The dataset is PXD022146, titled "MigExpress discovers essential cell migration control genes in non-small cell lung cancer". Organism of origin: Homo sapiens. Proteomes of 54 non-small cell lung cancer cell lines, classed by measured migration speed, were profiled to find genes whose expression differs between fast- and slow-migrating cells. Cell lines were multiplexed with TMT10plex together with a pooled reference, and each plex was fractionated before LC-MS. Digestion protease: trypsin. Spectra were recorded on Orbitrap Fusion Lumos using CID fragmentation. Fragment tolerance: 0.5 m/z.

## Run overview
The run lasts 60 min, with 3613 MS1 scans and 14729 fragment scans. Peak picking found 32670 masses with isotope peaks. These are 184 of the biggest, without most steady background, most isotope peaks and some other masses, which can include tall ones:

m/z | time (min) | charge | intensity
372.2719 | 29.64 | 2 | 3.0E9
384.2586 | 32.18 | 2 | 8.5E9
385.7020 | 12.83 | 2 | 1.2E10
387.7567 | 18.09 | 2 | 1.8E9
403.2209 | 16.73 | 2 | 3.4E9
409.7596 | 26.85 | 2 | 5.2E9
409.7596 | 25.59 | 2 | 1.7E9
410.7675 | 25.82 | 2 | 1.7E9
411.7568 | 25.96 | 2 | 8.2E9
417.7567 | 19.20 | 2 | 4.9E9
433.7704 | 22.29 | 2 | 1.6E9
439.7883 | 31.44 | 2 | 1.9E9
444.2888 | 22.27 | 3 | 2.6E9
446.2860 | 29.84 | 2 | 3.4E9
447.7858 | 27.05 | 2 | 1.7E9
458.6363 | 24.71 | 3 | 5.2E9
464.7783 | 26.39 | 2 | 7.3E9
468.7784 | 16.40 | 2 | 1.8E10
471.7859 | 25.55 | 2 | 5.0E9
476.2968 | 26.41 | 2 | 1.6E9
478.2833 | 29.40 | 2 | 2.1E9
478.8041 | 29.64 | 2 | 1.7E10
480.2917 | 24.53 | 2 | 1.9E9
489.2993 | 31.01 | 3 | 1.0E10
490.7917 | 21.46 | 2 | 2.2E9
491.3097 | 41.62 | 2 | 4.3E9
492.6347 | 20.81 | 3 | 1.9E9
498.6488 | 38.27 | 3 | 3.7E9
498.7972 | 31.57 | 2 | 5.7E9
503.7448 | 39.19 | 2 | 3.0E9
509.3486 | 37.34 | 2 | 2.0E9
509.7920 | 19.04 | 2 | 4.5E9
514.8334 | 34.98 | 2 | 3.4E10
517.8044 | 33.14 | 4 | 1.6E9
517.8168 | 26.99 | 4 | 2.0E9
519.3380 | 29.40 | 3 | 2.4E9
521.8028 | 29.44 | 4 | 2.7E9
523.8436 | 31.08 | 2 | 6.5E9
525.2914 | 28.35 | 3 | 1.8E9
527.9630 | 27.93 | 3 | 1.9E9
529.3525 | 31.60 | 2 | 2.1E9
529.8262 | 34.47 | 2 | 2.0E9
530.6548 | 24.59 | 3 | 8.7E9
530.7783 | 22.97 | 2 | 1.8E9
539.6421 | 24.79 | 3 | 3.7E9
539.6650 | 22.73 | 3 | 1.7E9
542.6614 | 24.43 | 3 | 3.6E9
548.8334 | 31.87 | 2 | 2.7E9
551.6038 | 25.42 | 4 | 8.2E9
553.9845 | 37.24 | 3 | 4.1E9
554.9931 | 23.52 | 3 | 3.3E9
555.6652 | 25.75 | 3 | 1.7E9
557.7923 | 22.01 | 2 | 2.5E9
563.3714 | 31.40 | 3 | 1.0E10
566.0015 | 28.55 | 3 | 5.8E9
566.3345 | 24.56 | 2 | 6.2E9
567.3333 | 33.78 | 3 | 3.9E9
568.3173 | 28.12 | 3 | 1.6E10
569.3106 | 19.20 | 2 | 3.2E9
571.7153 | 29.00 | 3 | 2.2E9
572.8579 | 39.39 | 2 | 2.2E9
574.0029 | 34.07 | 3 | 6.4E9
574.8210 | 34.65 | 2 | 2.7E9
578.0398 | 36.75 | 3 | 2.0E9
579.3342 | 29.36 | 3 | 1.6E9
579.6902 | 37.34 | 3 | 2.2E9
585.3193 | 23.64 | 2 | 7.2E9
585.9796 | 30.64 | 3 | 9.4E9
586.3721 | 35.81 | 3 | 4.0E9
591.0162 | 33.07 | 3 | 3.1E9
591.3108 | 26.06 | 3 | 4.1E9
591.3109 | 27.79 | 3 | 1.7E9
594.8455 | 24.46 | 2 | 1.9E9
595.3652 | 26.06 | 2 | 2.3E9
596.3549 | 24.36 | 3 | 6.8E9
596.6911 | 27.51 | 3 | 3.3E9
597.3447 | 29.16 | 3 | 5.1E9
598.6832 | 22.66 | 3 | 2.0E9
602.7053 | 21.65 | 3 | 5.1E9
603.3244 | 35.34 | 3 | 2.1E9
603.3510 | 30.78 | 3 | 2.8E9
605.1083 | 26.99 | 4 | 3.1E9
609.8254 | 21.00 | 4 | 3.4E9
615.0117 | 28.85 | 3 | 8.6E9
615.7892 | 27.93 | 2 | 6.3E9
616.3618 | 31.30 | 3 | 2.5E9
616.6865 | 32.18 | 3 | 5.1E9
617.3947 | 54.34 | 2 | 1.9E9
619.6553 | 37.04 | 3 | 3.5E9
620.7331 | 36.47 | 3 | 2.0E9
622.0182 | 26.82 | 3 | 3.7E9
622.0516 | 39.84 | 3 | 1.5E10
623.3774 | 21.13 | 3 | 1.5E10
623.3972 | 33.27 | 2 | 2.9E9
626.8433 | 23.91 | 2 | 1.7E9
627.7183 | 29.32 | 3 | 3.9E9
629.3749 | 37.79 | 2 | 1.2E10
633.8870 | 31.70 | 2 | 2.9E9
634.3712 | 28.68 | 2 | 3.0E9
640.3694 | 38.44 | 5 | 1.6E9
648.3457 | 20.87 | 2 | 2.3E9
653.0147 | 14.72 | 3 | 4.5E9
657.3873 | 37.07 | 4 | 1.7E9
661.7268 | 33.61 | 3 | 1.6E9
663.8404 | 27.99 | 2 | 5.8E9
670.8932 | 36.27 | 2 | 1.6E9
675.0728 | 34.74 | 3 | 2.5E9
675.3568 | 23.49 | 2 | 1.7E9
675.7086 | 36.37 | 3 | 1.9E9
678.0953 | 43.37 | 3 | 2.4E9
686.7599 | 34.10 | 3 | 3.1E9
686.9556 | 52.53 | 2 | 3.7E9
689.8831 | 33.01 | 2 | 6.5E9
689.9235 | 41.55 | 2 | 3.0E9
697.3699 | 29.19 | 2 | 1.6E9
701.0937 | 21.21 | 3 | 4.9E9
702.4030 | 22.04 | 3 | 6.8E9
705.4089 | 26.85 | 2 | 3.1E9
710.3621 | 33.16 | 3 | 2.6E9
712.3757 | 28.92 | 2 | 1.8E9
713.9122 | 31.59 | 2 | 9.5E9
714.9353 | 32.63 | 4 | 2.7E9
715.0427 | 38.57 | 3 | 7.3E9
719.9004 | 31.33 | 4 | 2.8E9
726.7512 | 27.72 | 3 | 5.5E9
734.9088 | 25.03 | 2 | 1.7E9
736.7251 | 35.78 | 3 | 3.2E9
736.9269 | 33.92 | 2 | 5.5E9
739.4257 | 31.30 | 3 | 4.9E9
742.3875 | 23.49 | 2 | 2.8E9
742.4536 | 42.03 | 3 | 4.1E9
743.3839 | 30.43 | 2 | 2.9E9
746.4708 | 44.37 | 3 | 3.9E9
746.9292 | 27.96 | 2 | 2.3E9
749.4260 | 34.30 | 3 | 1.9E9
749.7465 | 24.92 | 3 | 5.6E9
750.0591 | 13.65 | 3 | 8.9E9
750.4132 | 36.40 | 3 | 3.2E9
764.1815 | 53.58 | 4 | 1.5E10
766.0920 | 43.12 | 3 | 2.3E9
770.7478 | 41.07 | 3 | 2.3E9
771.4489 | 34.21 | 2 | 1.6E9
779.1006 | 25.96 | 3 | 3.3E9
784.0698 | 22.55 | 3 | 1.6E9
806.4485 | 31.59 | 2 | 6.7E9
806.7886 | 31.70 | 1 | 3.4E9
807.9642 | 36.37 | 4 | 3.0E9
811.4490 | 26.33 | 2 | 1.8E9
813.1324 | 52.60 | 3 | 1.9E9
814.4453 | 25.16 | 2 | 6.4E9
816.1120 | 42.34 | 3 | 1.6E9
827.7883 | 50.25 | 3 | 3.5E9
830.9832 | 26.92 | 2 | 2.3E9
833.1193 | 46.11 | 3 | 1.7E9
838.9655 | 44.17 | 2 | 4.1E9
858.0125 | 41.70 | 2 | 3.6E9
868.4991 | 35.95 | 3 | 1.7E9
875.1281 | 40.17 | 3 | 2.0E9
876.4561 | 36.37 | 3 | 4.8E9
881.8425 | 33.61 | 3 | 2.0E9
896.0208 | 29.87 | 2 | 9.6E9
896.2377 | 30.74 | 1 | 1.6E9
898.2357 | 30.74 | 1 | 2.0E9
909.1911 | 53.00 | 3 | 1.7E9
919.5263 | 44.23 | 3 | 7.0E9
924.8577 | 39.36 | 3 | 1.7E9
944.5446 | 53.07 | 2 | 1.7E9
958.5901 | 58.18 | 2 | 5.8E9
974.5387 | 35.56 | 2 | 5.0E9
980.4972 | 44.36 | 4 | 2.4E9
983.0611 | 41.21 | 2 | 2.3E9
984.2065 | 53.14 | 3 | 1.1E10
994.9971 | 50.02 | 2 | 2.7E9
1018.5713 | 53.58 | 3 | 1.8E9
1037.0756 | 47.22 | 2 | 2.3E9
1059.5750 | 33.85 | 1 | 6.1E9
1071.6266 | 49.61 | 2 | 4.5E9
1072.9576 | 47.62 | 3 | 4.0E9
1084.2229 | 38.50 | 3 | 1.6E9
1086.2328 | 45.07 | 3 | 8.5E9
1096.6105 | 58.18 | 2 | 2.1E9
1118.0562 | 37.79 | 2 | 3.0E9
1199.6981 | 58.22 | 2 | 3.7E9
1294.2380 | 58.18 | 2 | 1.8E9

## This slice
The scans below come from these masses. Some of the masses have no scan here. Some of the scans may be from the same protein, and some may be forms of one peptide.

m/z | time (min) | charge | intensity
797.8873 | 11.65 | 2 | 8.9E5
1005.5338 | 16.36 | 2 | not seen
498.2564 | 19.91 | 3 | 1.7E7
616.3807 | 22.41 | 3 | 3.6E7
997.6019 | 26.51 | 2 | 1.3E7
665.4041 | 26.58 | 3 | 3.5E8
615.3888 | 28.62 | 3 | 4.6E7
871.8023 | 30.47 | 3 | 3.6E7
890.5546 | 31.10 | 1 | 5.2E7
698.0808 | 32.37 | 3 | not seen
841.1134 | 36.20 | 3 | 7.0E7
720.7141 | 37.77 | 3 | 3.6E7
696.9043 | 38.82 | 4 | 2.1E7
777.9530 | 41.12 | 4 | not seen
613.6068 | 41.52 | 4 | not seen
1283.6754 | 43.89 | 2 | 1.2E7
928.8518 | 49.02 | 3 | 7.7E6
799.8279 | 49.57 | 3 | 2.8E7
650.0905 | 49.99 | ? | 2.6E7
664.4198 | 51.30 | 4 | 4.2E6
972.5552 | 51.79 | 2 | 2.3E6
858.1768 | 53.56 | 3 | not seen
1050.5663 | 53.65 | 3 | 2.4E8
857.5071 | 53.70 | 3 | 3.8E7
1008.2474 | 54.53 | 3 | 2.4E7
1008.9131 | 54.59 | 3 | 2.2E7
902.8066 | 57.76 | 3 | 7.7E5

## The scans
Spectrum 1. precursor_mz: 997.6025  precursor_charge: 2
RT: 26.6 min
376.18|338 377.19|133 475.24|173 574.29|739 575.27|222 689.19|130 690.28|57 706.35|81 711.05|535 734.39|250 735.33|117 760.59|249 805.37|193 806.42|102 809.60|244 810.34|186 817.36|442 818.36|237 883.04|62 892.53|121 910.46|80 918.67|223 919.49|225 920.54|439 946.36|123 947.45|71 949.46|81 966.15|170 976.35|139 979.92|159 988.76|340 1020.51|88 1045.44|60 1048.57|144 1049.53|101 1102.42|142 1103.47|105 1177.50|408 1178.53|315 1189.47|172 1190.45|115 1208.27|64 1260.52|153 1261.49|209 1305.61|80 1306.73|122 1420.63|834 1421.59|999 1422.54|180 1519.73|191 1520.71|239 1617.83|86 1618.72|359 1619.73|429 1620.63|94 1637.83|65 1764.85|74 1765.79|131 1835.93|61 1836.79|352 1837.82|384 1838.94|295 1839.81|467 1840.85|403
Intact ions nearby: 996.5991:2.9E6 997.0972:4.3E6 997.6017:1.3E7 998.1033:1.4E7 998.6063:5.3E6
Candidates, best first:
1. (tmt)-FK(tmt)ASGVEGADVVK(tmt) (very high, 99%)
Source protein: Hexokinase-1 (HK1, P19367)
Matched peaks: 1420.63 -> b10+ | 574.29 -> y3+ | 711.05 -> b10++ | 817.36 -> y6+ | 1619.73 -> b12+ M+1 | 1177.50 -> b7+ | 1618.72 -> b12+ | 988.76 -> precursor-H2O++ | 376.18 -> y1+ | 1178.53 -> b7+ M+1 | 734.39 -> b2+ | 809.60 -> y12++ | 818.36 -> y6+ M+1 | 575.27 -> y3+ M+1 | 805.37 -> b3+ | 1519.73 -> b11+ | 475.24 -> y2+ | 1189.47 -> y10+ | 1260.52 -> y11+ | 1048.57 -> b6+ | 1102.42 -> y9+ | 689.19 -> y4+ | 946.36 -> y7+ | 892.53 -> b4+ | 735.33 -> b2+ M+1 | 1190.45 -> y10+ M+1 | 1103.47 -> y9+ M+1 | 806.42 -> b3+ M+1 | 1049.53 -> b6+ M+1 | 1020.51 -> a6+ | 1617.83 -> y12+ | 706.35 -> a2+ | 949.46 -> b5+ | 1305.61 -> b9+ | 947.45 -> y7+ M+1 | 1045.44 -> y8+ | 690.28 -> y4+ M+1

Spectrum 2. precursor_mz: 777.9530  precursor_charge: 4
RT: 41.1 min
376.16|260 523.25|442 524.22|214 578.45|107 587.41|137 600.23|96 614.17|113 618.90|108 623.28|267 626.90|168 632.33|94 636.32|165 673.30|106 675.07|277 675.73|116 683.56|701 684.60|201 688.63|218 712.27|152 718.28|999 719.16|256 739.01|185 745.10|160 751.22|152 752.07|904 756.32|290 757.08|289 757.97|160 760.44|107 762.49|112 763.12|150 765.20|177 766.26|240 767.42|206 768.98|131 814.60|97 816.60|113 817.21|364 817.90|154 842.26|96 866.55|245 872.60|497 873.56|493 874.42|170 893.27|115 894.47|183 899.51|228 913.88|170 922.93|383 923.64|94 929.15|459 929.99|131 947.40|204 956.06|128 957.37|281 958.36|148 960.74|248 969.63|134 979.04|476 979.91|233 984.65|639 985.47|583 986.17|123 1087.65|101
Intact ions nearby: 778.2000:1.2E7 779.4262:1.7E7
Candidates, best first:
1. (tmt)-IAVSIEDEANK(tmt)DLPPAALLYRPVR (high, 90%)
Source protein: Constitutive coactivator of PPAR-gamma-like protein 1 (FAM120A, Q9NZB2)
Matched peaks: 718.28 -> y17+++ | 683.56 -> y12++ | 872.60 -> b12++ | 979.04 -> b23+++ | 929.15 -> b13++ | 922.93 -> y23+++ | 899.51 -> y7-NH3+ or y22+++

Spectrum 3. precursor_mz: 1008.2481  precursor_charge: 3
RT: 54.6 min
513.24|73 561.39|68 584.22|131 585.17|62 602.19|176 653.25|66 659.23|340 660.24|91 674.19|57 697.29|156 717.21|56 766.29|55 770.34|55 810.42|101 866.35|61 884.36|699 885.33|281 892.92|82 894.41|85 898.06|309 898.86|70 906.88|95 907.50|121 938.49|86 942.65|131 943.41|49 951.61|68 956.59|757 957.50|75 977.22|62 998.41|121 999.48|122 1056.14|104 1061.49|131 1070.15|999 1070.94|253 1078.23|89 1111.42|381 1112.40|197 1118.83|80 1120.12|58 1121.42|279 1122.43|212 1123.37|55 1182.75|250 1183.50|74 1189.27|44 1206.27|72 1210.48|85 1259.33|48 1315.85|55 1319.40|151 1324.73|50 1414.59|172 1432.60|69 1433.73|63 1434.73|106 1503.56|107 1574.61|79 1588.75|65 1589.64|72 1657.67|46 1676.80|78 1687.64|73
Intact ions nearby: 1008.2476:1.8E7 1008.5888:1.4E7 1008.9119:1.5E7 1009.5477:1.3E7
Candidates, best first:
1. (tmt)-YLFLQNLPSALVSHVLNPQPGEK(tmt) (very high, 99%)
Source protein: tRNA (cytosine(72)-C(5))-methyltransferase NSUN6 (NSUN6, Q8TEA1)
Matched peaks: 1070.15 -> b17++ | 956.59 -> b15++ | 884.36 -> y6+ | 1111.42 -> y8+ | 659.23 -> y4+ | 898.06 -> b14-H2O++ | 885.33 -> y6+ M+1 | 1121.42 -> b7+ | 1182.75 -> b19++ | 1122.43 -> b7+ M+1 | 1112.40 -> y8+ M+1 | 602.19 -> y15+++ | 942.65 -> y16-H2O++ | 1061.49 -> b17-NH3++ or b17-H2O++ | 999.48 -> y17-NH3++ or y17-H2O++ | 907.50 -> b14++ | 998.41 -> y7+ | 1434.73 -> y11+ | 1056.14 -> y18-H2O++ | 660.24 -> y4+ M+1 | 894.41 -> b5+ | 1210.48 -> y9+ | 1118.83 -> b18++ | 1589.64 -> b12+ M+1 | 951.61 -> y16++ | 653.25 -> b3+ | 1588.75 -> b12+ | 1120.12 -> y19-H2O++ | 674.19 -> y10++ | 766.29 -> b4+ | 770.34 -> y5-NH3+

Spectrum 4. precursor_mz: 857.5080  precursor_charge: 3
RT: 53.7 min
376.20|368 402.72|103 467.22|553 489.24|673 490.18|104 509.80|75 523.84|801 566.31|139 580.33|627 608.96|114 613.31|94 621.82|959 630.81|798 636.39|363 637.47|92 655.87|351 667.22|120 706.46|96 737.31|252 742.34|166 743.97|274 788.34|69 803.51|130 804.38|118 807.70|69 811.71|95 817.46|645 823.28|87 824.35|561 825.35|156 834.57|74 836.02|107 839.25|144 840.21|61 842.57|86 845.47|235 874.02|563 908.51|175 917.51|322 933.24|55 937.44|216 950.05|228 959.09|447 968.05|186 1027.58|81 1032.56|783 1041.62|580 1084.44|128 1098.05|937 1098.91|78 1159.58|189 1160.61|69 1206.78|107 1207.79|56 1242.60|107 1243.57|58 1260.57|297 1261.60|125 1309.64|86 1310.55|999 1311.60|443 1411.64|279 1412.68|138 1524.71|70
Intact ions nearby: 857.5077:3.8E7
Candidates, best first:
1. (tmt)-NLPLHELITPEFISTFIK(tmt) (very high, 99%)
Source protein: Ribonuclease P protein subunit p40 (RPP40, O75818)
Matched peaks: 1310.55 -> y9+ | 621.82 -> b9-H2O++ | 1098.05 -> b17++ | 523.84 -> b7++ | 630.81 -> b9++ | 1032.56 -> b16-H2O++ | 489.24 -> y2+ | 817.46 -> b12++ | 580.33 -> b8++ | 1041.62 -> b16++ | 874.02 -> b13++ | 824.35 -> y5+ | 467.22 -> b6++ | 959.09 -> b15-H2O++ | 1311.60 -> y9+ M+1 | 376.20 -> y1+ | 636.39 -> y3+ | 655.87 -> y9++ | 917.51 -> b14++ | 1260.57 -> b9+ | 1411.64 -> y10+ | 743.97 -> b11++ | 737.31 -> y4+ | 937.44 -> y6+ | 1159.58 -> b8+ | 968.05 -> b15++ | 908.51 -> b14-H2O++ | 825.35 -> y5+ M+1 | 1412.68 -> y10+ M+1 | 1084.44 -> y7+ | 1261.60 -> b9+ M+1 | 667.22 -> b4+ | 1242.60 -> b9-H2O+ | 490.18 -> y2+ M+1 | 402.72 -> b5++ | 706.46 -> y10++ | 637.47 -> y3+ M+1 | 1524.71 -> y11+ | 1160.61 -> b8+ M+1 | 933.24 -> b6+

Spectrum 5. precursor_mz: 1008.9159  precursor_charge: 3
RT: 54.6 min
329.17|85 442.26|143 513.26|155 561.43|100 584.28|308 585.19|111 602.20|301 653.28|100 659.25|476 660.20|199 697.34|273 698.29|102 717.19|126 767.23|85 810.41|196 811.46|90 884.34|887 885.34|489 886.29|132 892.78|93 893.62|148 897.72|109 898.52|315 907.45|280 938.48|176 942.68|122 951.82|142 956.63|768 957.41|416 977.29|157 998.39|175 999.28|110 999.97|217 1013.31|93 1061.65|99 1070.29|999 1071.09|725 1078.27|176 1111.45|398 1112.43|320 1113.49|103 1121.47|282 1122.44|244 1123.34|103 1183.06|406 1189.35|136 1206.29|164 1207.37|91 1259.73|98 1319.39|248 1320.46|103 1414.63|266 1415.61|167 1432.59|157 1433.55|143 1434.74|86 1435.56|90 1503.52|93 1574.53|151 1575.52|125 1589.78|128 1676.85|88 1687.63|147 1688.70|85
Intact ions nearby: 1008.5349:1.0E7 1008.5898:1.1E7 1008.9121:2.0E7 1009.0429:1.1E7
Candidates, best first:
1. (tmt)-YLFLQNLPSALVSHVLNPQPGEK(tmt) at M+2 (moderate, 80%)
2. (tmt)-YLFLQN(deam)LPSALVSHVLNPQPGEK(tmt) at M+1 (very low, 10%)
The extra dalton could be deamidation or an isotope peak.
Source protein: tRNA (cytosine(72)-C(5))-methyltransferase NSUN6 (NSUN6, Q8TEA1)
Matched peaks for the leading candidate: 1070.29 -> b17++ | 884.34 -> y6+ | 956.63 -> b15++ | 885.34 -> y6+ M+1 | 659.25 -> y4+ | 1183.06 -> b19++ | 1111.45 -> y8+ | 1112.43 -> y8+ M+1 | 602.20 -> y15+++ | 1121.47 -> b7+ | 907.45 -> b14++ | 1122.44 -> b7+ M+1 | 660.20 -> y4+ M+1 | 998.39 -> y7+ | 951.82 -> y16++ | 999.28 -> y7+ M+1 | 653.28 -> b3+ | 1259.73 -> b21++ | 1013.31 -> b16++ | 767.23 -> y12++

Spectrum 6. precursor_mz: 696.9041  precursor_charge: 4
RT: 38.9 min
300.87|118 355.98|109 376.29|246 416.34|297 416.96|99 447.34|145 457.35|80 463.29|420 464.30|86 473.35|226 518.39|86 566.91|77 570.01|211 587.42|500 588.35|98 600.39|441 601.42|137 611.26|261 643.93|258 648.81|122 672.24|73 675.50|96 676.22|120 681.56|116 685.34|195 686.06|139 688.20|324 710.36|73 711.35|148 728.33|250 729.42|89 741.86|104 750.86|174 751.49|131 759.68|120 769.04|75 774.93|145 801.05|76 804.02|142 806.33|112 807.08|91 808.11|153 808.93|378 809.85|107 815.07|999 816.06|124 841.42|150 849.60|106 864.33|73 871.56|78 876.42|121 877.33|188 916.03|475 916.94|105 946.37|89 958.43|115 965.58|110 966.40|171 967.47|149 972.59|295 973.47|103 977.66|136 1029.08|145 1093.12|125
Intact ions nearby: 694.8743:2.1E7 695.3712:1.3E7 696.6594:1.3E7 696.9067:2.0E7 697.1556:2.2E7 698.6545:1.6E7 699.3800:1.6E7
Candidates, best first:
1. (tmt)-EK(tmt)DNIDITLQW(ox)LIQHSK(tmt) (high, 90%)
Source protein: ADP-ribosylation factor-like protein 8A (ARL8A, Q96BM9) (or a close relative)
Matched peaks: 815.07 -> b10++ | 587.42 -> b6++ | 916.03 -> b11++ | 600.39 -> y3+ | 463.29 -> y2+ | 416.34 -> b3++ | 972.59 -> b12++ | 643.93 -> b7++ | 728.33 -> y4+ | 376.29 -> y1+ | 473.35 -> b4++ | 750.86 -> b9++ | 841.42 -> y5+ | 711.35 -> y4-NH3+ | 1029.08 -> b13++ | 601.42 -> y3+ M+1 | 977.66 -> y14++ | 1093.12 -> b14++ | 300.87 -> y3++ | 729.42 -> y4+ M+1 | 464.30 -> y2+ M+1 | 710.36 -> y4-H2O+ | 864.33 -> y12++

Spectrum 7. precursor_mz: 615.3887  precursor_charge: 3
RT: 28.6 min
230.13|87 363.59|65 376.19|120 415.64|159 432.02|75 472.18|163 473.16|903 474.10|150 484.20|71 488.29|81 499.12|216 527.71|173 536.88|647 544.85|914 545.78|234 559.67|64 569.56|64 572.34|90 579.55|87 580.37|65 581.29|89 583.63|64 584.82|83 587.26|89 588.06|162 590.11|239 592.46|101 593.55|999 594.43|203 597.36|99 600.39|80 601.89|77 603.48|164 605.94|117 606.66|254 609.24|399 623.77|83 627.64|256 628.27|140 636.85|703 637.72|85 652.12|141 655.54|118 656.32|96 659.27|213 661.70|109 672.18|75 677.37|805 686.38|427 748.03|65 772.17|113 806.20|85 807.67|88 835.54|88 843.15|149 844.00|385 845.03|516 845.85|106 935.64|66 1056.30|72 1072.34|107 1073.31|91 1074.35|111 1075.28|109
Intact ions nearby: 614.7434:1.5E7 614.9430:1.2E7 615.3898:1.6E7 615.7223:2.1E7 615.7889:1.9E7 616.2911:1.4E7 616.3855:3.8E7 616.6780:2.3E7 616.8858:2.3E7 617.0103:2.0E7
Candidates, best first:
1. (tmt)-NK(tmt)ELELSVPK(tmt) (very high, 99%)
Source protein: Histone-lysine N-methyltransferase SETD1B (SETD1B, Q9UPS6)
Matched peaks: 593.55 -> b6++ | 473.16 -> y2+ | 677.37 -> b8-H2O++ | 636.85 -> b7++ | 536.88 -> b5++ | 686.38 -> b8++ | 609.24 -> precursor-H2O+++ | 659.27 -> y4+ | 474.10 -> y2+ M+1 | 376.19 -> y1+ | 572.34 -> y3+ or y8++

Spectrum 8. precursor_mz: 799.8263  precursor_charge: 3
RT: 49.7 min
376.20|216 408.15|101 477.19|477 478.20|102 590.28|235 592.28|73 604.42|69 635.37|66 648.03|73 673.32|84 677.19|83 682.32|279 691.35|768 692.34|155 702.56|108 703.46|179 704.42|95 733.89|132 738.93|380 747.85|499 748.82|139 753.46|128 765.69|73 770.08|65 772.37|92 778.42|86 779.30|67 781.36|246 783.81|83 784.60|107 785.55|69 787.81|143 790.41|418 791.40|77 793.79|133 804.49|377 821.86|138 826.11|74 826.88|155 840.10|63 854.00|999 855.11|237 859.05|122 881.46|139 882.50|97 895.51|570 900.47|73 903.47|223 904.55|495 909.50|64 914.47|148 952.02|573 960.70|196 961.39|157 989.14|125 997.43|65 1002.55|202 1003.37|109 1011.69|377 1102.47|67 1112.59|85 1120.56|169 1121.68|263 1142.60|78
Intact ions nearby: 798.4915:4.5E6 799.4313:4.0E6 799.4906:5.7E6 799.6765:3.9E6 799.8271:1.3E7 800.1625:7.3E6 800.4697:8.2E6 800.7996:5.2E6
Candidates, best first:
1. (tmt)-K(tmt)LDTSGFSSILVTLTK(tmt) (very high, 99%)
Source protein: BLOC-2 complex member HPS3 (HPS3, Q969F9)
Matched peaks: 854.00 -> b12++ | 691.35 -> y4+ | 952.02 -> b14-H2O++ | 895.51 -> b13-H2O++ | 747.85 -> b10++ | 904.55 -> b13++ | 477.19 -> y2+ | 790.41 -> y5+ | 738.93 -> b10-H2O++ | 804.49 -> b11++ | 1011.69 -> b15++ | 682.32 -> b9-H2O++ or b2-H2O+ | 590.28 -> y3+ | 903.47 -> y6+ | 376.20 -> y1+ | 1002.55 -> b15-H2O++ | 692.34 -> y4+ M+1 | 793.79 -> precursor-H2O+++ | 478.20 -> y2+ M+1 | 408.15 -> b3++ | 772.37 -> y5-H2O+ | 673.32 -> y4-H2O+ | 791.40 -> y5+ M+1 | 648.03 -> b8++ | 604.42 -> b7++

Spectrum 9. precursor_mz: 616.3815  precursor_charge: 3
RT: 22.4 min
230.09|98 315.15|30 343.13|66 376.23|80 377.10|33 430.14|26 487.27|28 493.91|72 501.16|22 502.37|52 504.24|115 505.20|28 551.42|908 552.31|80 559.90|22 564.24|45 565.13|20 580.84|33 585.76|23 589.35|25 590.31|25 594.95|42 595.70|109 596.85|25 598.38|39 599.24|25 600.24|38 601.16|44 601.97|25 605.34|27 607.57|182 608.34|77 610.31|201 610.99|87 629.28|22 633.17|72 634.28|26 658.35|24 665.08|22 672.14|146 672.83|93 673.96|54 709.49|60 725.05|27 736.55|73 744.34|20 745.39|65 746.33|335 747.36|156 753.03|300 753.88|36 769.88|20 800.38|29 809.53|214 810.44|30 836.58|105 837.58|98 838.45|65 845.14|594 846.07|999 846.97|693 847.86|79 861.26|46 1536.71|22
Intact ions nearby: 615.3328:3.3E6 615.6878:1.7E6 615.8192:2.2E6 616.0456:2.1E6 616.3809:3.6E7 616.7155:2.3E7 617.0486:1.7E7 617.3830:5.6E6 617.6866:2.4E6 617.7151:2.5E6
Candidates, best first:
1. (tmt)-LSAQK(tmt)DLEQK(tmt) (very high, 99%)
Source protein: Targeting protein for Xklp2 (TPX2, Q9ULW0)
Matched peaks: 551.42 -> b6++ | 746.33 -> y4+ | 753.03 -> y9++ | 607.57 -> b7++ | 747.36 -> y4+ M+1 | 672.14 -> b8++ | 504.24 -> y2+ | 376.23 -> y1+ | 736.55 -> b9++ | 633.17 -> y3+ | 493.91 -> b5++ | 343.13 -> b1+ | 709.49 -> y8++ | 861.26 -> y5+ | 505.20 -> y2+ M+1 | 487.27 -> y2-NH3+ | 634.28 -> y3+ M+1 | 430.14 -> b2+ | 629.28 -> b4+ | 501.16 -> b3+

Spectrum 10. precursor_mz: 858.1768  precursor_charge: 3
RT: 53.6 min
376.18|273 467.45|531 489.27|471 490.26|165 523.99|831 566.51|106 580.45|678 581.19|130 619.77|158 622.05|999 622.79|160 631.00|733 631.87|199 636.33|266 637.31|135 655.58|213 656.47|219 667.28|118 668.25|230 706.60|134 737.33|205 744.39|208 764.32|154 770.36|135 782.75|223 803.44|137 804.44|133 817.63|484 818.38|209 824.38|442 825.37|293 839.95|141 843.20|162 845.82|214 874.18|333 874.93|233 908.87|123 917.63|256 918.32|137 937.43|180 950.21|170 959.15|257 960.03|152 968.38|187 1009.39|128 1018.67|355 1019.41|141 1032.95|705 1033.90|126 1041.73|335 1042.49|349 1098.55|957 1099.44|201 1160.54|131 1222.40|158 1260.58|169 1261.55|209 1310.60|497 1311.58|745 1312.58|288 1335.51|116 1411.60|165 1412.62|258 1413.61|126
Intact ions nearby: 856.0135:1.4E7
Candidates, best first:
1. (tmt)-NLPLHELITPEFISTFIK(tmt) at M+2 (very high, 99%)
Source protein: Ribonuclease P protein subunit p40 (RPP40, O75818)
Matched peaks: 1098.55 -> b17++ | 523.99 -> b7++ | 631.00 -> b9++ | 580.45 -> b8++ | 467.45 -> b6++ | 1310.60 -> y9+ | 817.63 -> b12++ | 489.27 -> y2+ | 824.38 -> y5+ | 1041.73 -> b16++ | 874.18 -> b13++ | 825.37 -> y5+ M+1 | 376.18 -> y1+ | 636.33 -> y3+ | 959.15 -> b15-H2O++ | 917.63 -> b14++ | 744.39 -> b11++ | 737.33 -> y4+ | 937.43 -> y6+ | 1260.58 -> b9+ | 1411.60 -> y10+ | 490.26 -> y2+ M+1 | 637.31 -> y3+ M+1 | 706.60 -> y10++ | 667.28 -> b4+

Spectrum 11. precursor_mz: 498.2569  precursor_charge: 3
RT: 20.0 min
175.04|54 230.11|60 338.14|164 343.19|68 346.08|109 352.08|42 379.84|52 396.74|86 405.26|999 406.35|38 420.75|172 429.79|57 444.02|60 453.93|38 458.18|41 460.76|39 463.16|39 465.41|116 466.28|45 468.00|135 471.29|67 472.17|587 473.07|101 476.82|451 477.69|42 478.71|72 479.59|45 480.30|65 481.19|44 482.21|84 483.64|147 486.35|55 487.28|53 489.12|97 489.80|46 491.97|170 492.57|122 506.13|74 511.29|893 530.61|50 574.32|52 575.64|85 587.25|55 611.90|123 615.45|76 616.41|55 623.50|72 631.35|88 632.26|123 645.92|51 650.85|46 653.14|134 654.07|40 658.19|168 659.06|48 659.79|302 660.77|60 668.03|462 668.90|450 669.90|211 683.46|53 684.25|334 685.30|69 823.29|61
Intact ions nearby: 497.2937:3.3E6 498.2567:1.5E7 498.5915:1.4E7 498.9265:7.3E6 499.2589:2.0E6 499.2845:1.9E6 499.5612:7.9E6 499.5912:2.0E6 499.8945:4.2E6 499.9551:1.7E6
Candidates, best first:
1. (tmt)-LEPDRFC(cam)GGGR (very high, 99%)
Source protein: BLOC-2 complex member HPS3 (HPS3, Q969F9)
Matched peaks: 405.26 -> y7++ | 511.29 -> y9++ | 472.17 -> b2+ | 684.25 -> b4+ | 659.79 -> b10++ | 420.75 -> b5++ | 653.14 -> y6+ | 346.08 -> y4+ | 473.07 -> b2+ M+1 | 489.12 -> y5-NH3+ | 631.35 -> b9++ | 575.64 -> y10++ | 506.13 -> y5+ | 685.30 -> b4+ M+1 | 343.19 -> b1+ | 175.04 -> y1+ | 574.32 -> b7++ | 654.07 -> y6+ M+1

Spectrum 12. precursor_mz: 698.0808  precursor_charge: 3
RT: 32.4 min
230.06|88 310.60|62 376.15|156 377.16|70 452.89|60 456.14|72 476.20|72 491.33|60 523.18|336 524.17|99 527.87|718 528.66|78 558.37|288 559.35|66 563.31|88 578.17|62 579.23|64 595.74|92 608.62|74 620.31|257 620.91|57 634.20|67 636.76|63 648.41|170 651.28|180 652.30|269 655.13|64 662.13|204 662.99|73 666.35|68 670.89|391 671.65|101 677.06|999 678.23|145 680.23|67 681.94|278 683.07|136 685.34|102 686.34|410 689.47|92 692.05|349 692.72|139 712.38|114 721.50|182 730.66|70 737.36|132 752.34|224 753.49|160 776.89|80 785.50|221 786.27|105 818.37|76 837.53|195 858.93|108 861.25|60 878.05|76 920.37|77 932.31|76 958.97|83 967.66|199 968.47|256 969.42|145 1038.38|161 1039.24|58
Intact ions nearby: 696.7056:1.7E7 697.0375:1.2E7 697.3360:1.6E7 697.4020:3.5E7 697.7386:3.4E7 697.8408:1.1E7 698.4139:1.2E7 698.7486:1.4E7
Candidates, best first:
1. (tmt)-LREVVLDANTTQFK(tmt) (very high, 99%)
Source protein: 1-phosphatidylinositol 4,5-bisphosphate phosphodiesterase beta-3 (PLCB3, Q01970)
Matched peaks: 527.87 -> b7++ | 670.89 -> b10++ | 692.05 -> precursor-H2O+++ | 523.18 -> y2+ | 620.31 -> b9++ | 752.34 -> y4+ | 785.50 -> b12++ | 721.50 -> b11++ | 651.28 -> y3+ | 1038.38 -> y7+ | 376.15 -> y1+ | 712.38 -> b11-H2O++ | 858.93 -> b13++ | 524.17 -> y2+ M+1 | 563.31 -> b8++ | 1039.24 -> y7+ M+1

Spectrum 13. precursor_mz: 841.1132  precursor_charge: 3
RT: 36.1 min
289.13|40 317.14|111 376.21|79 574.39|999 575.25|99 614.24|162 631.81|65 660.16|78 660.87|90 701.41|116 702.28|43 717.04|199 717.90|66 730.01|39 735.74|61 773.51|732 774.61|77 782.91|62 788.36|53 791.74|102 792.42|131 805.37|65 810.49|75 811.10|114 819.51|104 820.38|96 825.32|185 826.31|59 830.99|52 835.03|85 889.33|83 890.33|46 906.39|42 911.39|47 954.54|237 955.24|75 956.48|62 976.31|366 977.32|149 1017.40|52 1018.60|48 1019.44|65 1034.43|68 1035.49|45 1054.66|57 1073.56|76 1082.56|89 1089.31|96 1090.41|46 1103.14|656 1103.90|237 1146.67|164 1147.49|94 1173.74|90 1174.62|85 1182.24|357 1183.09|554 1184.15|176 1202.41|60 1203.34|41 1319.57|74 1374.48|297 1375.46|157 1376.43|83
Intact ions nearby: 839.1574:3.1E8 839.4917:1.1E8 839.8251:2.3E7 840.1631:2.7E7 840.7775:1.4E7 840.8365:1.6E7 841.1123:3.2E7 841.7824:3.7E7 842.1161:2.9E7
Candidates, best first:
1. (tmt)-SPAESC(cam)DLLGDIQTC(cam)IRK(tmt) (very high, 99%)
Source protein: Myb-binding protein 1A (MYBBP1A, Q9BQG0)
Matched peaks: 574.39 -> y7++ | 773.51 -> y11++ | 1103.14 -> y17++ | 976.31 -> b7+ | 1374.48 -> b11+ | 954.54 -> y14++ | 717.04 -> y10++ | 614.24 -> b4+ | 1375.46 -> b11+ M+1 | 977.32 -> b7+ M+1 | 701.41 -> b5+ | 317.14 -> b1+ | 1089.31 -> b8+ | 660.87 -> y9++ | 835.03 -> precursor-H2O+++ | 889.33 -> y5-NH3+ | 376.21 -> y1+ | 1073.56 -> b17++ | 1319.57 -> y9+ | 1034.43 -> y6+ | 631.81 -> y8++ | 805.37 -> y4+ | 1019.44 -> y15++ | 1202.41 -> b9+ | 1054.66 -> y16++ | 788.36 -> y4-NH3+ | 1017.40 -> y6-NH3+ | 830.99 -> y12++ | 911.39 -> y13++ | 1090.41 -> b8+ M+1 | 890.33 -> y5-NH3+ M+1 | 1035.49 -> y6+ M+1 | 702.28 -> b5+ M+1 | 906.39 -> y5+ | 1203.34 -> b9+ M+1 | 289.13 -> a1+

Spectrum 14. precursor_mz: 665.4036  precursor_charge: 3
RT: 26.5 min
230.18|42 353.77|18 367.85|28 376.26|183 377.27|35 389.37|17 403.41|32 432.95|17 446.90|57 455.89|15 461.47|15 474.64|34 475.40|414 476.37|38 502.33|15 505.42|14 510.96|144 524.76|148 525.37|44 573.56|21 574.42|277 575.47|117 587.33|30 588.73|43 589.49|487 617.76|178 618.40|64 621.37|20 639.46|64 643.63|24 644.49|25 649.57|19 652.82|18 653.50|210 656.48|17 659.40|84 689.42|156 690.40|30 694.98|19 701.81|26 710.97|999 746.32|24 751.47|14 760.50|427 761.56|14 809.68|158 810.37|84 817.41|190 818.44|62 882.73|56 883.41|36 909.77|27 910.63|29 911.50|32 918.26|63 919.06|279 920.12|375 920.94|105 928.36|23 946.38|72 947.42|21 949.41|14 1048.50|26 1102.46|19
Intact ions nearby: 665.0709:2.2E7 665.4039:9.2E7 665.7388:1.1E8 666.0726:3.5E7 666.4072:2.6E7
Same neutral mass as scan 1, at another charge and at about the same time. Shared peaks include that scan's b10++, y1+, y2+, y3+, y4+, y6+, y7+ and y12++.
Candidates, best first:
1. (tmt)-FK(tmt)ASGVEGADVVK(tmt) (very high, 99%)
Source protein: Hexokinase-1 (HK1, P19367)
Matched peaks: 710.97 -> b10++ | 589.49 -> b7++ | 760.50 -> y5+ | 475.40 -> y2+ | 574.42 -> y3+ | 653.50 -> b9++ | 817.41 -> y6+ | 376.26 -> y1+ | 617.76 -> b8++ | 809.68 -> y12++ | 689.42 -> y4+ | 524.76 -> b6++ | 575.47 -> y3+ M+1 | 810.37 -> b12++ | 659.40 -> precursor-H2O+++ | 946.38 -> y7+ | 818.44 -> y6+ M+1 | 446.90 -> b4++ | 476.37 -> y2+ M+1 | 377.27 -> b1+ | 403.41 -> b3++ | 690.40 -> y4+ M+1 | 367.85 -> b2++ | 1048.50 -> b6+ | 644.49 -> b9-H2O++ | 947.42 -> y7+ M+1 | 761.56 -> y5+ M+1

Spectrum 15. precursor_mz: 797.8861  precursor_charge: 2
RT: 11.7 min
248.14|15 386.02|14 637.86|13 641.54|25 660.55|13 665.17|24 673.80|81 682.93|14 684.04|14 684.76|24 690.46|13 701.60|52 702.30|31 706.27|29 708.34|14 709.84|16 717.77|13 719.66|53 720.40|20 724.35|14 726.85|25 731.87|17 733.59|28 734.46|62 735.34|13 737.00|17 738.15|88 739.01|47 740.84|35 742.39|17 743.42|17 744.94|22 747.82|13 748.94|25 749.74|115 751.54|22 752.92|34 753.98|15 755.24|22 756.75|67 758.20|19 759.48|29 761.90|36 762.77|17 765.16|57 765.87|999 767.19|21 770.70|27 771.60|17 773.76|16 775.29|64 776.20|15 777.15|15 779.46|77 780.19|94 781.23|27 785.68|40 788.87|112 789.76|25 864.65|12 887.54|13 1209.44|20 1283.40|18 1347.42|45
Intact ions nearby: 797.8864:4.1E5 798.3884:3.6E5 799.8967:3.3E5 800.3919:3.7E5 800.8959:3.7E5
Candidates, best first: no peptide assigned

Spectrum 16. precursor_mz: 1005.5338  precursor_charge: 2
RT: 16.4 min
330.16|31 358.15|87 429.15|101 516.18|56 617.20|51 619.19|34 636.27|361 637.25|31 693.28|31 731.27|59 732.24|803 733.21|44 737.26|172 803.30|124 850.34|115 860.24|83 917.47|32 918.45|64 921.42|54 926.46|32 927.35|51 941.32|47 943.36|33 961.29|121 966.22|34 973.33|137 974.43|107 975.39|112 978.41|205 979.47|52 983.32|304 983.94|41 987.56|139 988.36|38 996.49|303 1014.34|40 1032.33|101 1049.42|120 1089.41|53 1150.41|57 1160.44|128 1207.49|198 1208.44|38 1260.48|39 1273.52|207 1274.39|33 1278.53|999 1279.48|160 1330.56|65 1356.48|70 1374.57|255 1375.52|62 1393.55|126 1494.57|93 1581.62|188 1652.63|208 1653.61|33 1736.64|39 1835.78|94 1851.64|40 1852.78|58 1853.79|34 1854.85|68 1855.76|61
Candidates, best first:
1. (tmt)-QASTDAGTAGALTPQHVR (very high, 99%)
Source protein: Transcriptional coactivator YAP1 (YAP1, P46937)
Matched peaks: 1278.53 -> y13+ | 732.24 -> b5+ | 636.27 -> y5+ | 996.49 -> precursor-H2O++ | 1374.57 -> b13+ | 1652.63 -> y17+ | 1273.52 -> b12+ | 978.41 -> y9+ | 1207.49 -> y12+ | 1581.62 -> y16+ | 737.26 -> y6+ | 1279.48 -> y13+ M+1 | 1160.44 -> b11+ | 1393.55 -> y14+ | 803.30 -> b6+ | 961.29 -> b8+ | 1049.42 -> y10+ | 850.34 -> y7+ | 429.15 -> b2+ | 1032.33 -> b9+ | 1835.78 -> b17+ | 1494.57 -> y15+ | 358.15 -> b1+ | 860.24 -> b7+ | 1356.48 -> b13-H2O+ | 918.45 -> b17++ | 1150.41 -> y11+ | 516.18 -> b3+ | 921.42 -> y8+ | 1089.41 -> b10+ | 979.47 -> y9+ M+1 | 617.20 -> b4+ | 733.21 -> b5+ M+1 | 1014.34 -> b9-H2O+ | 1736.64 -> b16+ | 1260.48 -> y13-H2O+ | 1208.44 -> y12+ M+1 | 619.19 -> y5-NH3+ | 943.36 -> b8-H2O+ | 1274.39 -> b12+ M+1 | 1653.61 -> y17+ M+1 | 330.16 -> a1+ | 637.25 -> y5+ M+1

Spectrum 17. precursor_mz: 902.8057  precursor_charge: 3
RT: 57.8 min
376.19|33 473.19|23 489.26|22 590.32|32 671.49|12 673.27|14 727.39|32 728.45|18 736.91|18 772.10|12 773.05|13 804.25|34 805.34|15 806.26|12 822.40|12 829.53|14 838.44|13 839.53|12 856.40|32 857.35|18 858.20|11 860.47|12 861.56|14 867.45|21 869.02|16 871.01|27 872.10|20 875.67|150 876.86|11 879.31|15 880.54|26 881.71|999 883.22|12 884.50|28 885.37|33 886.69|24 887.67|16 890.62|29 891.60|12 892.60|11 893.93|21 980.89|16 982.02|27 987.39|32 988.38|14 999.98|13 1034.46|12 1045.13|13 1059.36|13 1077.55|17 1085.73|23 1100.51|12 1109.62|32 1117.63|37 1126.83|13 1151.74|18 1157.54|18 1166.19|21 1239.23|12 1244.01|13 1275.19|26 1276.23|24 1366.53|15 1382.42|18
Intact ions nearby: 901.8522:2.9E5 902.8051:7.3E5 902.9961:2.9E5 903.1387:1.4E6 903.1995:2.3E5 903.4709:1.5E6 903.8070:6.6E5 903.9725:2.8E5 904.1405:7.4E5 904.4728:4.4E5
Candidates, best first:
1. (tmt)-AGDSLMVM(ox)IAMK(bio)MEHTIK(tmt) (low, 60%)
2. (tmt)-AGDSLMVMIAM(ox)K(bio)MEHTIK(tmt) (very low, 15%)
3. (tmt)-AGDSLM(ox)VMIAMK(bio)MEHTIK(tmt) (very low, 15%)
The peaks do not settle the modification site.
Source protein: Methylcrotonoyl-CoA carboxylase subunit alpha, mitochondrial (MCCC1, Q96RQ3)
Matched peaks for the leading candidate: 1117.63 -> y15++ | 804.25 -> b6+ | 885.37 -> b7-H2O+ | 376.19 -> y1+ | 987.39 -> y6+ | 727.39 -> y4+ | 856.40 -> y5+ | 590.32 -> y3+ | 1109.62 -> b16++ | 473.19 -> b3+ | 489.26 -> y2+ | 857.35 -> y5+ M+1 | 728.45 -> y4+ M+1 | 805.34 -> b6+ M+1 | 988.38 -> y6+ M+1

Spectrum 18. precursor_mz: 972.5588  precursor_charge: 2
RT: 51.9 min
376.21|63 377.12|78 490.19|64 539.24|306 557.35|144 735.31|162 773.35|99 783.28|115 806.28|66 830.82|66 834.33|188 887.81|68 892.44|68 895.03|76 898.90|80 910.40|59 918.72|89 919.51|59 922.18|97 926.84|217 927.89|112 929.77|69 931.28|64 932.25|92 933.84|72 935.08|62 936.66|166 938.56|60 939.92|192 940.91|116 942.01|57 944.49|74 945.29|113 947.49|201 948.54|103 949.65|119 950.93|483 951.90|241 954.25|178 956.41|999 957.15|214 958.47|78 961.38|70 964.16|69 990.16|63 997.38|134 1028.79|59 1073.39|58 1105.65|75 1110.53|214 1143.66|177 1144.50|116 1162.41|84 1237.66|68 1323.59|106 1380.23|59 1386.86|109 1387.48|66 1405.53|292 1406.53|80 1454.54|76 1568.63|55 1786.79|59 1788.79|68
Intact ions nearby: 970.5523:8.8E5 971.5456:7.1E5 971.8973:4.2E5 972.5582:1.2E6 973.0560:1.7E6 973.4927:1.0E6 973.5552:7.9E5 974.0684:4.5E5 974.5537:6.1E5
Candidates, best first:
1. (tmt)-FLMNVITIEDYK(tmt) (high, 90%)
Source protein: CDK2-associated and cullin domain-containing protein 1 (CACUL1, Q86Y37)
Matched peaks: 539.24 -> y2+ | 1405.53 -> b10+ | 1110.53 -> y7+ | 947.49 -> b6+ | 834.33 -> b5+ | 1143.66 -> b8-H2O+ | 735.31 -> b4+ | 997.38 -> y6+ | 783.28 -> y4+ | 1323.59 -> y9+ | 948.54 -> b6+ M+1 | 1406.53 -> b10+ M+1 | 377.12 -> b1+ | 1454.54 -> y10+ | 806.28 -> a5+ | 490.19 -> b2+ | 376.21 -> y1+ | 1568.63 -> b11+

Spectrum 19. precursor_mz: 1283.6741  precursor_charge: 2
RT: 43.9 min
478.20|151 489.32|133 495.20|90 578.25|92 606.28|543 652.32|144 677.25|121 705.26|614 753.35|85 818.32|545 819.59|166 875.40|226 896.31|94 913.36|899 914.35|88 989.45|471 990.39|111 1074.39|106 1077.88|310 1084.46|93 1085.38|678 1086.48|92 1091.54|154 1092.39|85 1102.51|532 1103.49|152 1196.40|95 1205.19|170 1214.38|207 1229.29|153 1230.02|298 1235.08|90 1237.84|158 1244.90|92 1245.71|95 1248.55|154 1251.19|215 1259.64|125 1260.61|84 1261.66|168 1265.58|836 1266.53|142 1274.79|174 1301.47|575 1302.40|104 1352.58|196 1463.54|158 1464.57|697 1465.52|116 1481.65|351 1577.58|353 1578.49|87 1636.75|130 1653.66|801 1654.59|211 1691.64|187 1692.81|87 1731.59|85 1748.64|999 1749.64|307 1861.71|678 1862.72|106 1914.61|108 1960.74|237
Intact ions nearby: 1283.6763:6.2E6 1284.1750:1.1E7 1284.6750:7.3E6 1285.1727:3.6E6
Candidates, best first:
1. (tmt)-TFQVLGNLYSEGDC(cam)TYLK(tmt) (very high, 99%)
Source protein: Methylcrotonoyl-CoA carboxylase subunit alpha, mitochondrial (MCCC1, Q96RQ3)
Matched peaks: 1748.64 -> y13+ | 913.36 -> y5+ | 1265.58 -> b9+ | 1653.66 -> b13+ | 1464.57 -> y10+ | 1085.38 -> y7+ | 1861.71 -> y14+ | 705.26 -> b4+ | 1301.47 -> y9+ | 818.32 -> b5+ | 606.28 -> b3+ | 1102.51 -> b8+ | 989.45 -> b7+ | 1577.58 -> y11+ | 1481.65 -> b11+ | 1749.64 -> y13+ M+1 | 1960.74 -> y15+ | 875.40 -> b6+ | 1654.59 -> b13+ M+1 | 1214.38 -> y8+ | 1352.58 -> b10+ | 1691.64 -> y12+ | 1274.79 -> precursor-H2O++ | 1463.54 -> b11-H2O+ | 1248.55 -> b9-NH3+ | 1103.49 -> b8+ M+1 | 478.20 -> b2+ | 652.32 -> y3+ | 1266.53 -> b9+ M+1 | 489.32 -> y2+ | 1636.75 -> b13-NH3+ | 677.25 -> a4+ | 1465.52 -> y10+ M+1 | 990.39 -> b7+ M+1 | 1862.72 -> y14+ M+1 | 1302.40 -> y9+ M+1 | 1196.40 -> y8-H2O+ | 896.31 -> y5-NH3+ | 1084.46 -> b8-H2O+ | 1086.48 -> y7+ M+1 | 578.25 -> a3+ | 914.35 -> y5+ M+1 | 1578.49 -> y11+ M+1 | 1692.81 -> y12+ M+1 | 1731.59 -> y13-NH3+ | 753.35 -> y4+

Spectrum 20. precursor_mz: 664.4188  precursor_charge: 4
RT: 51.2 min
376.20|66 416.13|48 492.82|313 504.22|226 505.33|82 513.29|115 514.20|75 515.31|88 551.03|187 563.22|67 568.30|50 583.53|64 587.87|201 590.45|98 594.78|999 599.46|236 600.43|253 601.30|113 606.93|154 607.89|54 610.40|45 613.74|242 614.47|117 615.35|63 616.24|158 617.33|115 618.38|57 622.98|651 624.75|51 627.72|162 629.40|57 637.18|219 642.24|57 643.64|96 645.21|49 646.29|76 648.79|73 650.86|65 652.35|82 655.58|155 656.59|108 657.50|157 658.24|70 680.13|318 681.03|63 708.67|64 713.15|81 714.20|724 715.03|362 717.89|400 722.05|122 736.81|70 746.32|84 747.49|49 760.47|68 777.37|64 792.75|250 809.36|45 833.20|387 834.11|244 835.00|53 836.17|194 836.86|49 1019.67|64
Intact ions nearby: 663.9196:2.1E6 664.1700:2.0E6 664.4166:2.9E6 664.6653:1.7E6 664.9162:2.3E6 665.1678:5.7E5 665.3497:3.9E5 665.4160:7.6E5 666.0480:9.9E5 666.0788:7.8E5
Candidates, best first:
1. (tmt)-LC(cam)LRPDIDK(tmt)ILLEIGAK(tmt) (moderate, 75%)
Source protein: 1-phosphatidylinositol 4,5-bisphosphate phosphodiesterase beta-3 (PLCB3, Q01970), if the peptide is right
Matched peaks: 717.89 -> b14+++ | 833.20 -> b10-H2O++ | 680.13 -> b13+++ | 492.82 -> b6++ | 600.43 -> y4-NH3+ | 599.46 -> y4-H2O+ or b11+++ | 504.22 -> y3+ | 637.18 -> b12+++ | 836.17 -> y11++ | 616.24 -> b3+ | 606.93 -> b8++ | 722.05 -> y9++ | 601.30 -> y4-NH3+ M+1 | 746.32 -> y5+ | 505.33 -> y3+ M+1 | 713.15 -> y9-H2O++ | 376.20 -> y1+ | 1019.67 -> b13++ | 747.49 -> y5+ M+1

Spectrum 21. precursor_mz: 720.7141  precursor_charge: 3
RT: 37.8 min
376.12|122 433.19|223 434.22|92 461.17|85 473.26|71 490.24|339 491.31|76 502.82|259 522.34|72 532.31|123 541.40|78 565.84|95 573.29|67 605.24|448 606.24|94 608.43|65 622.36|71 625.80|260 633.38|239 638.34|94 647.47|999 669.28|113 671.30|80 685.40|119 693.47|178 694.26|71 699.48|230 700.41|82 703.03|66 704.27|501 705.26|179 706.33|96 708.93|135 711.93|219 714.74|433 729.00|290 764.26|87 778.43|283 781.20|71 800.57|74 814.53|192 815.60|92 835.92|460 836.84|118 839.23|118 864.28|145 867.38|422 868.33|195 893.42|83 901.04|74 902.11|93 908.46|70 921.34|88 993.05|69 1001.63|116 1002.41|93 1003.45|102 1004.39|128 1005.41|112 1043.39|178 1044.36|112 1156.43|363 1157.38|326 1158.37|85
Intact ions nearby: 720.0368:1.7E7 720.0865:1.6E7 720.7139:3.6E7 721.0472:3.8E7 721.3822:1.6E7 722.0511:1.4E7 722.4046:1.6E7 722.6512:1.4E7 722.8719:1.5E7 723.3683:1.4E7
Candidates, best first:
1. (tmt)-EVW(diox)YFGLHYVDNK(tmt) (high, 85%)
Source protein: Ezrin (EZR, P15311)
Matched peaks: 647.47 -> b8++ | 704.27 -> y4+ | 835.92 -> b11++ | 605.24 -> y3+ | 714.74 -> precursor-H2O+++ | 867.38 -> y5+ | 1156.43 -> b7+ | 490.24 -> y2+ | 1157.38 -> b7+ M+1 | 729.00 -> b9++ | 778.43 -> b10++ | 502.82 -> y6++ | 868.33 -> y5+ M+1 | 705.26 -> y4+ M+1 | 1043.39 -> b6+ | 1004.39 -> y6+ | 376.12 -> y1+ | 839.23 -> b4+ | 1044.36 -> b6+ M+1 | 606.24 -> y3+ M+1 | 638.34 -> b8-H2O++ | 491.31 -> y2+ M+1 | 522.34 -> b6++ | 473.26 -> y2-NH3+

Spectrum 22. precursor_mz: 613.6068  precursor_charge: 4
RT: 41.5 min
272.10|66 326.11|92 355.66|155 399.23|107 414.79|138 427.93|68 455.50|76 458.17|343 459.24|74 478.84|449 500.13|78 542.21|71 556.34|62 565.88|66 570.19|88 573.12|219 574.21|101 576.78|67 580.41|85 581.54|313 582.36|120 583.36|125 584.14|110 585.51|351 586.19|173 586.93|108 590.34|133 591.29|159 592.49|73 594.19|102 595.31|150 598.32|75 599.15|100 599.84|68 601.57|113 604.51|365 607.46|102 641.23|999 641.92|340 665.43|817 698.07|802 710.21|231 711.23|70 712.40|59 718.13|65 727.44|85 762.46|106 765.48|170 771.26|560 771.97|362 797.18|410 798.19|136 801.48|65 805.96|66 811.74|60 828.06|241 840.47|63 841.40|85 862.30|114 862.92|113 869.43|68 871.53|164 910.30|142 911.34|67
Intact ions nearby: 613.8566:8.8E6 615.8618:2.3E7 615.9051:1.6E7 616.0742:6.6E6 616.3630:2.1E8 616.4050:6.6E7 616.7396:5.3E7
Candidates, best first:
1. (tmt)-QLK(tmt)QPIDIFLSHDWPR (very high, 99%)
Source protein: Lariat debranching enzyme (DBR1, Q9UK59)
Matched peaks: 641.23 -> b7++ | 665.43 -> b13+++ | 698.07 -> b8++ | 771.26 -> b9++ | 478.84 -> b4++ | 797.18 -> y6+ | 585.51 -> y9++ | 458.17 -> y3+ | 828.06 -> b10++ | 710.21 -> y5+ | 573.12 -> y4+ | 871.53 -> b11++ | 355.66 -> y5++ | 910.30 -> y7+ | 414.79 -> b3++ | 798.19 -> y6+ M+1 | 399.23 -> y6++ | 762.46 -> b9-H2O++ | 574.21 -> y4+ M+1 | 459.24 -> y3+ M+1 | 711.23 -> y5+ M+1 | 576.78 -> y9-H2O++ | 911.34 -> y7+ M+1 | 272.10 -> y2+

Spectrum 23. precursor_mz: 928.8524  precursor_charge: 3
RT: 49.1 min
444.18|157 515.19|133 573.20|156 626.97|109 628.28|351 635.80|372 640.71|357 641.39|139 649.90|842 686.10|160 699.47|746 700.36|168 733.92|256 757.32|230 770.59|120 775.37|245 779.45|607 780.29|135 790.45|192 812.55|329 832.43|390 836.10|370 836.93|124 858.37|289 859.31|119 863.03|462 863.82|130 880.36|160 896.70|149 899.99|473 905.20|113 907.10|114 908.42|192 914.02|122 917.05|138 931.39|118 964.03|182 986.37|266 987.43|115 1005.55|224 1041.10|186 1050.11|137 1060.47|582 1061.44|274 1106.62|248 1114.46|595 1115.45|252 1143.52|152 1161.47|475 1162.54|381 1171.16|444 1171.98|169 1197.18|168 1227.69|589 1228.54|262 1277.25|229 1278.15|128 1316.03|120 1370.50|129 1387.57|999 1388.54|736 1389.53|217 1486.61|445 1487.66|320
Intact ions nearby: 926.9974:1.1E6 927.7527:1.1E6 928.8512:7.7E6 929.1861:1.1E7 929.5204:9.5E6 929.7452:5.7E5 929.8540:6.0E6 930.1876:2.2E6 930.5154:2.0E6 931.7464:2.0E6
Candidates, best first:
1. (tmt)-SVVLFGVETHVC(cam)IQQTALELVGR (very high, 99%)
Source protein: Isochorismatase domain-containing protein 1 (ISOC1, Q96CN7)
Matched peaks: 1387.57 -> y12+ | 649.90 -> b10++ | 699.47 -> b11++ | 1388.54 -> y12+ M+1 | 779.45 -> b12++ | 1114.46 -> y10+ | 1227.69 -> b20++ or y11+ | 1060.47 -> b8+ | 1161.47 -> b9+ | 899.99 -> b14++ | 863.03 -> y15++ | 1486.61 -> y13+ | 1171.16 -> b19++ | 832.43 -> b6+ | 1162.54 -> b9+ M+1 | 836.10 -> b13++ | 628.28 -> b4+ | 812.55 -> y14++ | 1487.66 -> y13+ M+1 | 858.37 -> y8+ | 1061.44 -> b8+ M+1 | 986.37 -> y9+ | 1115.45 -> y10+ M+1 | 1106.62 -> b18++ | 775.37 -> b5+ | 757.32 -> y7+ | 1277.25 -> b21++ | 1005.55 -> y18++ or b16-H2O++ | 790.45 -> y21+++ | 1041.10 -> b17-H2O++ | 964.03 -> b15++ | 444.18 -> y4+ | 573.20 -> y5+ | 1143.52 -> b9-H2O+ | 1050.11 -> b17++ | 515.19 -> b3+ | 859.31 -> y8+ M+1 | 931.39 -> b7+ | 987.43 -> y9+ M+1

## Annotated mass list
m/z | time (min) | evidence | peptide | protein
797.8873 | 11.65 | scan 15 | unlabelled | -
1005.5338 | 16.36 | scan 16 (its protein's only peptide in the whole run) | (tmt)-QASTDAGTAGALTPQHVR | YAP1 (rests on one peptide)
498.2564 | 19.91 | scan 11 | (tmt)-LEPDRFC(cam)GGGR | HPS3
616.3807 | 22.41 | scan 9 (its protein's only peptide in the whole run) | (tmt)-LSAQK(tmt)DLEQK(tmt) | TPX2 (rests on one peptide)
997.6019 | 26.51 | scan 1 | (tmt)-FK(tmt)ASGVEGADVVK(tmt) | HK1
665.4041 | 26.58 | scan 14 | (tmt)-FK(tmt)ASGVEGADVVK(tmt) | HK1
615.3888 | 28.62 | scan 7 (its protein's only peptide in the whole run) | (tmt)-NK(tmt)ELELSVPK(tmt) | SETD1B (rests on one peptide)
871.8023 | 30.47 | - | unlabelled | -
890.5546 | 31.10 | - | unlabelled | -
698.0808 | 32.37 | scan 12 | (tmt)-LREVVLDANTTQFK(tmt) | PLCB3
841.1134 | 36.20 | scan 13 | (tmt)-SPAESC(cam)DLLGDIQTC(cam)IRK(tmt) | MYBBP1A
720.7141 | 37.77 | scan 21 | (tmt)-EVW(diox)YFGLHYVDNK(tmt) | EZR
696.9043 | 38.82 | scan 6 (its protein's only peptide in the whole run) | (tmt)-EK(tmt)DNIDITLQW(ox)LIQHSK(tmt) | ARL8A (or a close relative) (rests on one peptide)
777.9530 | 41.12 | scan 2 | (tmt)-IAVSIEDEANK(tmt)DLPPAALLYRPVR | FAM120A
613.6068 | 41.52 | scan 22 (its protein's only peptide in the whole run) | (tmt)-QLK(tmt)QPIDIFLSHDWPR | DBR1 (rests on one peptide)
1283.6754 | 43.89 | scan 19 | (tmt)-TFQVLGNLYSEGDC(cam)TYLK(tmt) | MCCC1
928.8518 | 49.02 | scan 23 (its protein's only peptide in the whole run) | (tmt)-SVVLFGVETHVC(cam)IQQTALELVGR | ISOC1 (rests on one peptide)
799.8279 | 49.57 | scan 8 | (tmt)-K(tmt)LDTSGFSSILVTLTK(tmt) | HPS3
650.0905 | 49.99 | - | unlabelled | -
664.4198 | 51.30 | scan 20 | (tmt)-LC(cam)LRPDIDK(tmt)ILLEIGAK(tmt) (uncertain) | PLCB3, if the peptide is right
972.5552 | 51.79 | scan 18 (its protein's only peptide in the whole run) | (tmt)-FLMNVITIEDYK(tmt) | CACUL1 (rests on one peptide)
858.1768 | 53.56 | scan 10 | (tmt)-NLPLHELITPEFISTFIK(tmt) at M+2 | RPP40
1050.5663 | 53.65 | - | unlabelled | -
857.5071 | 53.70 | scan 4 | (tmt)-NLPLHELITPEFISTFIK(tmt) | RPP40
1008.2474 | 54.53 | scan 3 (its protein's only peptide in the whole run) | (tmt)-YLFLQNLPSALVSHVLNPQPGEK(tmt) | NSUN6 (rests on one peptide)
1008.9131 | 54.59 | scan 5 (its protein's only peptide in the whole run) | (tmt)-YLFLQNLPSALVSHVLNPQPGEK(tmt) at M+2 (uncertain) | NSUN6 (rests on one peptide)
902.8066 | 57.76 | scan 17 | (tmt)-AGDSLMVM(ox)IAMK(bio)MEHTIK(tmt) (site uncertain) | MCCC1

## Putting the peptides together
- Scans 8 and 11: 2 peptides of BLOC-2 complex member HPS3 (HPS3, Q969F9). These scans cover residues 20-30 and 665-680 of its 1004 residues.
- Scans 17 and 19: 2 peptides of Methylcrotonoyl-CoA carboxylase subunit alpha, mitochondrial (MCCC1, Q96RQ3). These scans cover residues 582-599 and 670-687 of its 725 residues.